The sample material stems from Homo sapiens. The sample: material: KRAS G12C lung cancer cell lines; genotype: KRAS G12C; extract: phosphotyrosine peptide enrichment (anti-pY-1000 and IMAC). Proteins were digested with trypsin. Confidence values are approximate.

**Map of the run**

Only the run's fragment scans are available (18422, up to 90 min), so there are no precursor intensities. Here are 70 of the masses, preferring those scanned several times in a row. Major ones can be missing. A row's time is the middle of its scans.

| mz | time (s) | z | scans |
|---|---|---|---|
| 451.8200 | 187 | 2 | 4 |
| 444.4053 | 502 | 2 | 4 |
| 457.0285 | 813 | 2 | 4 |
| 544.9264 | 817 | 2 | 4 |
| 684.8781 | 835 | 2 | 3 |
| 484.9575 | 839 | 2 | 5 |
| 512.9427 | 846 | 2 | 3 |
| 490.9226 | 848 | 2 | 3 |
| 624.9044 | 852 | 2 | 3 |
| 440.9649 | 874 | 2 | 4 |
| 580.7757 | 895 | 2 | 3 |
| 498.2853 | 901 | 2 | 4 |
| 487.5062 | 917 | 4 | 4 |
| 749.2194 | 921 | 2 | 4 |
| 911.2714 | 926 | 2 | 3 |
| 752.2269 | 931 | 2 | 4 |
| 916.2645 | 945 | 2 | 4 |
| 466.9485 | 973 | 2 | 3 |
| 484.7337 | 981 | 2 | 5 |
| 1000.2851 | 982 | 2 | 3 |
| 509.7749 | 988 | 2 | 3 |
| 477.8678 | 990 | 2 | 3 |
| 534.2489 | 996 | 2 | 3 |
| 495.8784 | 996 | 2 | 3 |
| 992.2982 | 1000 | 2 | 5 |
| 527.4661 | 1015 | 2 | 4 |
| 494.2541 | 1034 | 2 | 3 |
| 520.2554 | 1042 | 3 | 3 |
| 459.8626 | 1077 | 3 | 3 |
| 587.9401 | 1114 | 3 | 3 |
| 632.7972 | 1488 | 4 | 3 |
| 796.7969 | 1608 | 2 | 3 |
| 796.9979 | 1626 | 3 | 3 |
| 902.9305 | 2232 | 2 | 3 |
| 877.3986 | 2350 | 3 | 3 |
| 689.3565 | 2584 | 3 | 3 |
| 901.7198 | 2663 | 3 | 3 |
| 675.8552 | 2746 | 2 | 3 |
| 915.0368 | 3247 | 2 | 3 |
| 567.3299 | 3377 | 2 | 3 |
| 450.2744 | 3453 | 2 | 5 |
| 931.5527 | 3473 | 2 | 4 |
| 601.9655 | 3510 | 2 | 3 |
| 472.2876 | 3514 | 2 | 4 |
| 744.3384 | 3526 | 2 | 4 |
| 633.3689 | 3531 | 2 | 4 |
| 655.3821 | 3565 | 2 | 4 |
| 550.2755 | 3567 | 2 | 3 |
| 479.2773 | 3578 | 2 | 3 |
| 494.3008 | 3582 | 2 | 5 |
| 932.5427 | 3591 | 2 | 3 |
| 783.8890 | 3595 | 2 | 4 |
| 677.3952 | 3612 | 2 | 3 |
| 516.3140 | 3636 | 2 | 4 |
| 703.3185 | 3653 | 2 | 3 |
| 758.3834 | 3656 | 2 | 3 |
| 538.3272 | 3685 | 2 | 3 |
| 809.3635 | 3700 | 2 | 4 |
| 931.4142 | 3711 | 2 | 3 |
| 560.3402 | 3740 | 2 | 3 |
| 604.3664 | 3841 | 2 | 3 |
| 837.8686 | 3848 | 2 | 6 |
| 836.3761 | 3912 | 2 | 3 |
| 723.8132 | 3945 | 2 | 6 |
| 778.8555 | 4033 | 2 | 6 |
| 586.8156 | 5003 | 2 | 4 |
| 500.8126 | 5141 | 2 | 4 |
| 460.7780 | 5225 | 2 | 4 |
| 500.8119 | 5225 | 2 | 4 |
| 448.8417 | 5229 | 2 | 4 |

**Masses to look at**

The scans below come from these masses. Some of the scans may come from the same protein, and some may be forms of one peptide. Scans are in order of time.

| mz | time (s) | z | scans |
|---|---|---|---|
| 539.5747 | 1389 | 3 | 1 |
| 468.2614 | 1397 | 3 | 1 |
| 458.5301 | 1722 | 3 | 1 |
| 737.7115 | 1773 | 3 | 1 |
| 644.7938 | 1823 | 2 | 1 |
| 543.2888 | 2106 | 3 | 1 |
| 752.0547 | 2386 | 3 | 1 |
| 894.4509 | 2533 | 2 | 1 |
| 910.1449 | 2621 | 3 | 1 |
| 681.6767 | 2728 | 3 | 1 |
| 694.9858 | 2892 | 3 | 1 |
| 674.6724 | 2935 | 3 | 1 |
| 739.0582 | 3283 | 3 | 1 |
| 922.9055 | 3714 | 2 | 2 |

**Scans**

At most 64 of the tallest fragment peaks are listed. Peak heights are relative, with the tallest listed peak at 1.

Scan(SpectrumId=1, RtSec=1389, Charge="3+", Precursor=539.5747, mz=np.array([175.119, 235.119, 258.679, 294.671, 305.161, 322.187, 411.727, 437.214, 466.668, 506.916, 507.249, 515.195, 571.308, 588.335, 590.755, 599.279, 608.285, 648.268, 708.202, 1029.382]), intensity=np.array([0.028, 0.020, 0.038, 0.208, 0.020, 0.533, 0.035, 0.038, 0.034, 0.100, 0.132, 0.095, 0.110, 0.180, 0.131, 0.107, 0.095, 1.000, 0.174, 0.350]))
Matched peaks: 175.119 -> y1+ +R, 322.187 -> y2+ +F, 437.214 -> y3+ +D, 466.668 -> y6++ +HY[Phospho]D, 1029.382 -> y7+ +P, 515.195 -> y7++, 588.335 -> b3+ +[TMT6plex]-SRD, 294.671 -> b3++, 411.727 -> b5++ +PH, 590.755 -> b7++ +Y[Phospho]D, 648.268 -> b8++ +D, 305.161 -> y2-NH3+, 571.308 -> b3-NH3+, 506.916 -> precursor-H3PO4+++, 235.119 -> internal PH, 708.202 -> internal PHY[Phospho]DD, 507.249 -> precursor-H3PO4+++ isotope
Best match: [TMT6plex]-SRDPHY[Phospho]DDFR - 99%
From: Lipolysis-stimulated lipoprotein receptor (LSR, Q86X29)

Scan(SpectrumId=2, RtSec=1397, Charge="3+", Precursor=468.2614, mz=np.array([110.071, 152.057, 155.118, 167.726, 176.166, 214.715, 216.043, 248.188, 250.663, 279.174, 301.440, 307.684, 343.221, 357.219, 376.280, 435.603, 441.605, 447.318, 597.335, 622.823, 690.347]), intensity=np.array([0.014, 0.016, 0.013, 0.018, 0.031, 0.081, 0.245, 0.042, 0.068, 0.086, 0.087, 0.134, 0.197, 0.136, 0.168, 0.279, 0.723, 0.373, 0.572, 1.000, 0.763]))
Matched peaks: 376.280 -> y1+ +K[TMT6plex], 447.318 -> y2+ +A, 690.347 -> y3+ +Y[Phospho], 250.663 -> b2++ +[TMT6plex]-NR, 279.174 -> b3++ +G, 307.684 -> b4++ +G, 357.219 -> b5++ +V, 597.335 -> b4-NH3+, 435.603 -> precursor-H3PO4+++, 216.043 -> imm. Y(ph)
Best match: [TMT6plex]-NRGGVY[Phospho]AK[TMT6plex] - 99%
From: Phospholipid-transporting ATPase IC (ATP8B1, O43520)

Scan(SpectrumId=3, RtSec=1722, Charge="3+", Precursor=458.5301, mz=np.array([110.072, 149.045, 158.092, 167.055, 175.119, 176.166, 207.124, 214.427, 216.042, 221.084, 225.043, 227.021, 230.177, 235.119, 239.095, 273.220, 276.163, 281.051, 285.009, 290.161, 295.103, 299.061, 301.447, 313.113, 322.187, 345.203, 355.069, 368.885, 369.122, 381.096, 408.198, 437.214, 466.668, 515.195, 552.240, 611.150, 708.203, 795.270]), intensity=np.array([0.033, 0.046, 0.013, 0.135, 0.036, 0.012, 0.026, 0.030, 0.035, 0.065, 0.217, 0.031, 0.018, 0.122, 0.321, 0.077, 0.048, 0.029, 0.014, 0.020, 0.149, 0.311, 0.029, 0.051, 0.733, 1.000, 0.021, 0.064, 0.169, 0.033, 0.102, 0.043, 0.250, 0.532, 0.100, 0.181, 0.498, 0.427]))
Compared with scan 1, this peptide measures about 243.13 Da lighter. Shared peaks include scan 1's y1+, y2+, y3+, y6++ and y7++. Moved by the same mass, divided by the ion's charge: that scan's b5++ to 290.161 (b3++ here).
Matched peaks: 175.119 -> y1+ +R, 322.187 -> y2+ +F, 437.214 -> y3+ +D, 552.240 -> y4+ +D, 795.270 -> y5+ +Y[Phospho], 466.668 -> y6++ +H, 515.195 -> y7++ +P, 290.161 -> b3++ +[TMT6plex]-DPH, 158.092 -> y1-NH3+, 207.124 -> internal PH-CO, 235.119 -> internal PH, 381.096 -> internal HY[Phospho], 611.150 -> internal HY[Phospho]DD, 708.203 -> internal PHY[Phospho]DD, 110.072 -> imm. H, 216.042 -> imm. Y(ph)
Best match: [TMT6plex]-DPHY[Phospho]DDFR - 99%
From: Lipolysis-stimulated lipoprotein receptor (LSR, Q86X29)

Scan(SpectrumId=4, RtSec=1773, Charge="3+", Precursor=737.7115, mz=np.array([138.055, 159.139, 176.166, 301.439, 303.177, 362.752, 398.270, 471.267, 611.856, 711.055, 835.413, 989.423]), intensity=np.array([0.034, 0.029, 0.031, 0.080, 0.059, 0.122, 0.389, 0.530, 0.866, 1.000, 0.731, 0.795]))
Matched peaks: 303.177 -> y3+ +AGR, 471.267 -> y5+ +PA, 989.423 -> y9+, 362.752 -> b2++ +[TMT6plex]-HK[TMT6plex], 398.270 -> b3++ +A, 611.856 -> b8++, 835.413 -> b11++ +Y[Phospho]GF
Best match: [TMT6plex]-HK[TMT6plex]APGSADY[Phospho]GFAPAAGR - 90%
From: Uncharacterized protein C6orf132 (C6orf132, Q5T0Z8)

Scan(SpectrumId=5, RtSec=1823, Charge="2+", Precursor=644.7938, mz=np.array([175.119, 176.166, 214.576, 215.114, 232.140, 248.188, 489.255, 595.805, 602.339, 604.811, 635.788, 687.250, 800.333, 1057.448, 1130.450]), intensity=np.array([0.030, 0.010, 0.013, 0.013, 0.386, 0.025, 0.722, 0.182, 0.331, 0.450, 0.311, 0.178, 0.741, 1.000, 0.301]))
Matched peaks: 175.119 -> y1+ +R, 232.140 -> y2+ +G, 687.250 -> y5+ +PY[Phospho]D, 800.333 -> y6+ +L, 489.255 -> b3+ +[TMT6plex]-SGD, 602.339 -> b4+ +L, 1057.448 -> b7+ +PY[Phospho]D, 215.114 -> y2-NH3+, 595.805 -> precursor-H3PO4++, 635.788 -> precursor-H2O++
Best match: [TMT6plex]-SGDLPY[Phospho]DGR - 98%
From: Lipolysis-stimulated lipoprotein receptor (LSR, Q86X29)

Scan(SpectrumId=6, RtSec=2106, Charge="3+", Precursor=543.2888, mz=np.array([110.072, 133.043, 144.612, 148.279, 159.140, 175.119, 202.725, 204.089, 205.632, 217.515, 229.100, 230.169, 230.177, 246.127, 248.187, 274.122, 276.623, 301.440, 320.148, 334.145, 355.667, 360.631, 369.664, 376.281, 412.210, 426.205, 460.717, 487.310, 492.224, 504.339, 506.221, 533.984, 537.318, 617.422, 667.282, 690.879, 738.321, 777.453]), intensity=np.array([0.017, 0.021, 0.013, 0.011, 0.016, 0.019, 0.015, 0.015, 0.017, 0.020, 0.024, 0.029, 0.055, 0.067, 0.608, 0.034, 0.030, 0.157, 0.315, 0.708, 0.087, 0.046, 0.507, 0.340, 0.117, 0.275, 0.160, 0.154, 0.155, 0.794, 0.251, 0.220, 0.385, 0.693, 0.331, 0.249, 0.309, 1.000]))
Matched peaks: 376.281 -> y1+ +K[TMT6plex], 504.339 -> y2+ +Q, 617.422 -> y3+ +L, 777.453 -> y4+ +C[Carbamidomethyl], 667.282 -> b3+ +[TMT6plex]-Y[Phospho]GH, 334.145 -> b3++, 738.321 -> b4+ +A, 369.664 -> b4++, 426.205 -> b5++ +L, 506.221 -> b6++ +C[Carbamidomethyl], 487.310 -> y2-NH3+, 246.127 -> internal LC[Carbamidomethyl]-CO, 274.122 -> internal LC[Carbamidomethyl], 110.072 -> imm. H, 133.043 -> imm. C(cam), 230.169 -> cleaved tag
Best match: [TMT6plex]-Y[Phospho]GHALC[Carbamidomethyl]LQK[TMT6plex] - 99%
From: Uveal autoantigen with coiled-coil domains and ankyrin repeats (UACA, Q9BZF9)

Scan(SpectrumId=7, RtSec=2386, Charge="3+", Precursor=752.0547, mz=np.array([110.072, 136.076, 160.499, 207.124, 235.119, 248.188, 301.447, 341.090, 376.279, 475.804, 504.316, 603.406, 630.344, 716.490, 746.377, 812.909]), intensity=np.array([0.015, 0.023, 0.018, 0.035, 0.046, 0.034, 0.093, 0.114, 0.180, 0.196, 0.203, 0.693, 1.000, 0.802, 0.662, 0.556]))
Matched peaks: 376.279 -> y1+ +K[TMT6plex], 603.406 -> y3+ +NL, 716.490 -> y4+ +L, 475.804 -> y6++ +PH, 504.316 -> y7++ +G, 812.909 -> y11++, 630.344 -> b4+, 746.377 -> precursor-NH3+++, 207.124 -> internal PH-CO, 235.119 -> internal PH, 110.072 -> imm. H, 136.076 -> imm. Y
Best match: [TMT6plex]-AQSNPYY[Phospho]NGPHLNLK[TMT6plex] - 45%; alternatively [TMT6plex]-AQSNPY[Phospho]YNGPHLNLK[TMT6plex] - 45%
These differ only in where the modification sits.
From: LIM domain only protein 7 (LMO7, Q8WWI1)

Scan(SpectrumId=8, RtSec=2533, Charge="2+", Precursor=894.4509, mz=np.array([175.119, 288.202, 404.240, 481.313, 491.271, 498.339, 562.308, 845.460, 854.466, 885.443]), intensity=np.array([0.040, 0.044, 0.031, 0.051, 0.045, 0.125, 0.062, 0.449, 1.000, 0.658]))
Matched peaks: 175.119 -> y1+ +R, 288.202 -> y2+ +L, 498.339 -> y4+ +PL, 404.240 -> b2+ +[TMT6plex]-SS, 491.271 -> b3+ +S, 562.308 -> b4+ +A, 481.313 -> y4-NH3+, 845.460 -> precursor-H3PO4++, 885.443 -> precursor-H2O++
Best match: [TMT6plex]-SSSAGGQGSY[Phospho]VPLLR - 65%; alternatively [TMT6plex]-SSSAGGQGS[Phospho]YVPLLR - 20%
These differ only in where the modification sits.
From: Lipolysis-stimulated lipoprotein receptor (LSR, Q86X29)

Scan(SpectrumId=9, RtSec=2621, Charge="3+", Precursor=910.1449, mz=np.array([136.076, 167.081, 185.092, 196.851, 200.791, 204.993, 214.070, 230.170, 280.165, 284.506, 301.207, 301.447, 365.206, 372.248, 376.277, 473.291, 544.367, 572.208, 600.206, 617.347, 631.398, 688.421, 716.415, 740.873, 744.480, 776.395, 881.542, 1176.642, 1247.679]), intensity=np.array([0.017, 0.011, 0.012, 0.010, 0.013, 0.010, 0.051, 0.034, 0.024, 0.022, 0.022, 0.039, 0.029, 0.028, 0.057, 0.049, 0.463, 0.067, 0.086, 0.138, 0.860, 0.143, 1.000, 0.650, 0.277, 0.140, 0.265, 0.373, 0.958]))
Matched peaks: 376.277 -> y1+ +K[TMT6plex], 544.367 -> y3+ +PA, 631.398 -> y4+ +S, 744.480 -> y5+ +L, 881.542 -> y6+ +H, 740.873 -> y11++, 776.395 -> y12++ +A, 301.207 -> b1+ +[TMT6plex]-A, 372.248 -> b2+ +A, 473.291 -> b3+ +T, 617.347 -> b5+ +SG, 716.415 -> b6+ +V, 1176.642 -> b10+, 1247.679 -> b11+ +A, 688.421 -> a6+, 167.081 -> internal PS-H2O, 185.092 -> internal PS, 600.206 -> internal PSTY[Phospho]A, 136.076 -> imm. Y, 230.170 -> cleaved tag
Best match: [TMT6plex]-AATSGVPSIYAPSTY[Phospho]AHLSPAK[TMT6plex] as its M+1 isotope - 90%
From: Lipolysis-stimulated lipoprotein receptor (LSR, Q86X29)

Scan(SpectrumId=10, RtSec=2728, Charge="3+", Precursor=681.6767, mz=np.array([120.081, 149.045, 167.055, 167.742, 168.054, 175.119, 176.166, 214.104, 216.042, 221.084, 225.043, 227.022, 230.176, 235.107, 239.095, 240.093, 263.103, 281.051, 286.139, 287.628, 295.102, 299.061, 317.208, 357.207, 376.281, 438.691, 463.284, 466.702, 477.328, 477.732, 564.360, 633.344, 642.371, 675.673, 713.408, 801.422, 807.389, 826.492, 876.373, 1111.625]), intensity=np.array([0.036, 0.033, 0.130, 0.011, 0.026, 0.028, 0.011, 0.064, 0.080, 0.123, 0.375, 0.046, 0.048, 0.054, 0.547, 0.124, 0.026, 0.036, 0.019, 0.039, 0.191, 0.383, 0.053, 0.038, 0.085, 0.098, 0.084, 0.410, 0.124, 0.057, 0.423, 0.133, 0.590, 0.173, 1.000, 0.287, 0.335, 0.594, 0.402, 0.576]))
Matched peaks: 175.119 -> y1+ +R, 287.628 -> y3++ +Y[Phospho]R, 466.702 -> y7++, 317.208 -> b1+ +[TMT6plex]-S, 642.371 -> b4+ +PLD, 713.408 -> b5+ +A, 826.492 -> b6+ +I, 1111.625 -> b9+ +VAD, 675.673 -> precursor-H2O+++, 286.139 -> internal VAD, 216.042 -> imm. Y(ph)
Best match: [TMT6plex]-SPLDAIVADGTAEY[Phospho]RR - 85%
From: Phospholipid-transporting ATPase IC (ATP8B1, O43520)

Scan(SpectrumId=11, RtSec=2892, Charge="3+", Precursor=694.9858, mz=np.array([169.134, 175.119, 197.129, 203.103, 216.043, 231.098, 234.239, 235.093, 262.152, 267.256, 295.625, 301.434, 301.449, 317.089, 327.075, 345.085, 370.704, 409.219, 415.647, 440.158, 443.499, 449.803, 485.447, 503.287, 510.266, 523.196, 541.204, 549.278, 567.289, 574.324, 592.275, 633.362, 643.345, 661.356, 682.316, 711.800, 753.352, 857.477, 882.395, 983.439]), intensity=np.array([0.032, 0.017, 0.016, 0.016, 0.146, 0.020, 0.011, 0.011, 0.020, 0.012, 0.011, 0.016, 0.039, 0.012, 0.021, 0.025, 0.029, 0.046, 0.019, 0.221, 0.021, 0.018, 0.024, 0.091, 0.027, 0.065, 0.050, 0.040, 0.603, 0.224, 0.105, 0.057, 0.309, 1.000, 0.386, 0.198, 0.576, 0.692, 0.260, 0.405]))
Matched peaks: 175.119 -> y1+ +R, 262.152 -> y2+ +S, 409.219 -> y3+ +F, 510.266 -> y4+ +T, 567.289 -> y5+ +G, 682.316 -> y6+ +D, 753.352 -> y7+ +A, 882.395 -> y8+ +E, 983.439 -> y9+ +T, 711.800 -> y12++ +PVY[Phospho], 503.287 -> b2+ +[TMT6plex]-SW, 574.324 -> b3+ +A, 661.356 -> b4+ +S, 857.477 -> b6+ +PV, 549.278 -> y5-H2O+, 643.345 -> b4-H2O+, 169.134 -> internal PV-CO, 197.129 -> internal PV, 203.103 -> internal TE-CO, 231.098 -> internal TE, 317.089 -> internal Y[Phospho]T-CO, 327.075 -> internal Y[Phospho]T-H2O, 345.085 -> internal Y[Phospho]T, 440.158 -> internal PVY[Phospho], 541.204 -> internal PVY[Phospho]T, 216.043 -> imm. Y(ph)
Best match: [TMT6plex]-SWASPVY[Phospho]TEADGTFSR - 95%
From: a variant or close relative of LIM domain only protein 7 (LMO7, Q8WWI1)

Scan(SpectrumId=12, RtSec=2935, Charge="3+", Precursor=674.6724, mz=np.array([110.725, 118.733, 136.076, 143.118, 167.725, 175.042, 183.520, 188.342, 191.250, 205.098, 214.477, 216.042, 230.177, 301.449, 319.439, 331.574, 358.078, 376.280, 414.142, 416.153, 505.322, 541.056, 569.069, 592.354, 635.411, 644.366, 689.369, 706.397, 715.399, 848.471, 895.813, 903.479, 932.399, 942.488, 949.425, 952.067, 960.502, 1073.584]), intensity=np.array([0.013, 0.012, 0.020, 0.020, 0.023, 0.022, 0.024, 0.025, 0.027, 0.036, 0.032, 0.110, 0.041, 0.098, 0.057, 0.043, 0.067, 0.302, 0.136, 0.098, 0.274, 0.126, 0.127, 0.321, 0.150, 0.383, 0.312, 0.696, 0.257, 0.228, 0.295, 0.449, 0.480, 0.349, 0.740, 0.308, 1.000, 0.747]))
Matched peaks: 376.280 -> y1+ +K[TMT6plex], 505.322 -> y2+ +E, 592.354 -> y3+ +S, 706.397 -> y4+ +N, 949.425 -> y5+ +Y[Phospho], 644.366 -> b3+ +[TMT6plex]-WID, 715.399 -> b4+ +A, 903.479 -> b6+ +TS, 960.502 -> b7+ +G, 1073.584 -> b8+ +I, 689.369 -> y4-NH3+, 932.399 -> y5-NH3+, 942.488 -> b7-H2O+, 414.142 -> internal GIY[Phospho], 136.076 -> imm. Y, 216.042 -> imm. Y(ph)
Best match: [TMT6plex]-WIDATSGIY[Phospho]NSEK[TMT6plex] - 99%
From: LIM domain only protein 7 (LMO7, Q8WWI1)

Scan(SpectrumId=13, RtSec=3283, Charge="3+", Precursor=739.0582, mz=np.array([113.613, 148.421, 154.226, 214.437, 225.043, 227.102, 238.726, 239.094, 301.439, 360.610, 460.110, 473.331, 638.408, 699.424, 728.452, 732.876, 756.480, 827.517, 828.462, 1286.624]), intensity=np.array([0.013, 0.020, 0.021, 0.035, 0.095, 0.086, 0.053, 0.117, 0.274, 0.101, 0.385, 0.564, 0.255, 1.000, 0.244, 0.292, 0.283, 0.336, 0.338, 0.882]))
Matched peaks: 473.331 -> y2+ +PK[TMT6plex], 699.424 -> y4+ +PE, 728.452 -> b5+, 827.517 -> b6+ +V, 1286.624 -> b9+ +TY[Phospho]D, 227.102 -> internal PE, 460.110 -> internal TY[Phospho]D
Best match: [TMT6plex]-GINTLVTY[Phospho]DMVPEPK[TMT6plex] - 90%
From: Cytochrome c oxidase subunit 5A, mitochondrial (COX5A, P20674)

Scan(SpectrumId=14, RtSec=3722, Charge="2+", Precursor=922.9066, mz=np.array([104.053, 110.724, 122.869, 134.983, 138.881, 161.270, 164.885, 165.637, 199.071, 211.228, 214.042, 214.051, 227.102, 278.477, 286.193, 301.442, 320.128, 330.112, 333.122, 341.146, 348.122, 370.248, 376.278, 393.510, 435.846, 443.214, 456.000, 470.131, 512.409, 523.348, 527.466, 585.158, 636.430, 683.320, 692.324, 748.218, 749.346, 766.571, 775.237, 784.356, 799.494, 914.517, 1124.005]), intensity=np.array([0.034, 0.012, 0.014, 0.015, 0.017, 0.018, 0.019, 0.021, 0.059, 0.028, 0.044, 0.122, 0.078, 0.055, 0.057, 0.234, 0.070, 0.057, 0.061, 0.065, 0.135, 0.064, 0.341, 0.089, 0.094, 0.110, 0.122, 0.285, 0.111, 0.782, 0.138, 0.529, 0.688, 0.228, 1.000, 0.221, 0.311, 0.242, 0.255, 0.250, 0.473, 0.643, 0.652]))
Matched peaks: 376.278 -> y1+ +K[TMT6plex], 523.348 -> y2+ +F, 636.430 -> y3+ +L, 799.494 -> y4+ +Y, 914.517 -> y5+ +D, 692.324 -> y8++ +PEY[Phospho], 749.346 -> y9++ +N, 348.122 -> b3+ +[Acetyl]-SSM, 683.320 -> y8-H2O++, 199.071 -> b2-H2O+, 330.112 -> b3-H2O+, 320.128 -> a3+, 227.102 -> internal PE, 333.122 -> internal SMN, 341.146 -> internal NPE, 470.131 -> internal PEY[Phospho], 585.158 -> internal PEY[Phospho]D, 748.218 -> internal PEY[Phospho]DY, 104.053 -> imm. M
Best match: [Acetyl]-SSMNPEY[Phospho]DYLFK[TMT6plex] - 99%
From: Ras-related protein Rab-1A (RAB1A, P62820)

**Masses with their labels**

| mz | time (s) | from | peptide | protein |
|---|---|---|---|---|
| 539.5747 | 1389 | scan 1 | [TMT6plex]-SRDPHY[Phospho]DDFR | LSR |
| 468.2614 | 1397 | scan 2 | [TMT6plex]-NRGGVY[Phospho]AK[TMT6plex] | ATP8B1 |
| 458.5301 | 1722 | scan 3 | [TMT6plex]-DPHY[Phospho]DDFR | LSR |
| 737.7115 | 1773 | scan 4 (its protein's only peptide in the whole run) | [TMT6plex]-HK[TMT6plex]APGSADY[Phospho]GFAPAAGR | C6orf132 (rests on one peptide) |
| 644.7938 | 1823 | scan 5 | [TMT6plex]-SGDLPY[Phospho]DGR | LSR |
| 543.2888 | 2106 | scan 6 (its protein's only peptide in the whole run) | [TMT6plex]-Y[Phospho]GHALC[Carbamidomethyl]LQK[TMT6plex] | UACA (rests on one peptide) |
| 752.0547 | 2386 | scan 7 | [TMT6plex]-AQSNPYY[Phospho]NGPHLNLK[TMT6plex] (site uncertain) | LMO7 |
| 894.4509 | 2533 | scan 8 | [TMT6plex]-SSSAGGQGSY[Phospho]VPLLR (site uncertain) | LSR |
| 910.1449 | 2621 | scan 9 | [TMT6plex]-AATSGVPSIYAPSTY[Phospho]AHLSPAK[TMT6plex] as its M+1 isotope | LSR |
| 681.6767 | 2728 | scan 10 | [TMT6plex]-SPLDAIVADGTAEY[Phospho]RR | ATP8B1 |
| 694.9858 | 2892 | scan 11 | [TMT6plex]-SWASPVY[Phospho]TEADGTFSR | a variant or close relative of LMO7 |
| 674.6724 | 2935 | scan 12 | [TMT6plex]-WIDATSGIY[Phospho]NSEK[TMT6plex] | LMO7 |
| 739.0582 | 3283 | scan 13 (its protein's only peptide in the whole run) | [TMT6plex]-GINTLVTY[Phospho]DMVPEPK[TMT6plex] | COX5A (rests on one peptide) |
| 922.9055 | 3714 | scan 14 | [Acetyl]-SSMNPEY[Phospho]DYLFK[TMT6plex] | RAB1A |

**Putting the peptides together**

- Scans 1, 3, 5, 8 and 9: 5 peptides of Lipolysis-stimulated lipoprotein receptor (LSR, Q86X29). These scans cover residues 314-335, 363-377, 546-555 and 581-589 of its 649 residues.
- Scans 2 and 10: 2 peptides of Phospholipid-transporting ATPase IC (ATP8B1, O43520). These scans cover residues 774-781 and 1232-1247 of its 1251 residues.
- Scans 7, 11 and 12: 3 peptides of LIM domain only protein 7 (LMO7, Q8WWI1) or of its close relatives.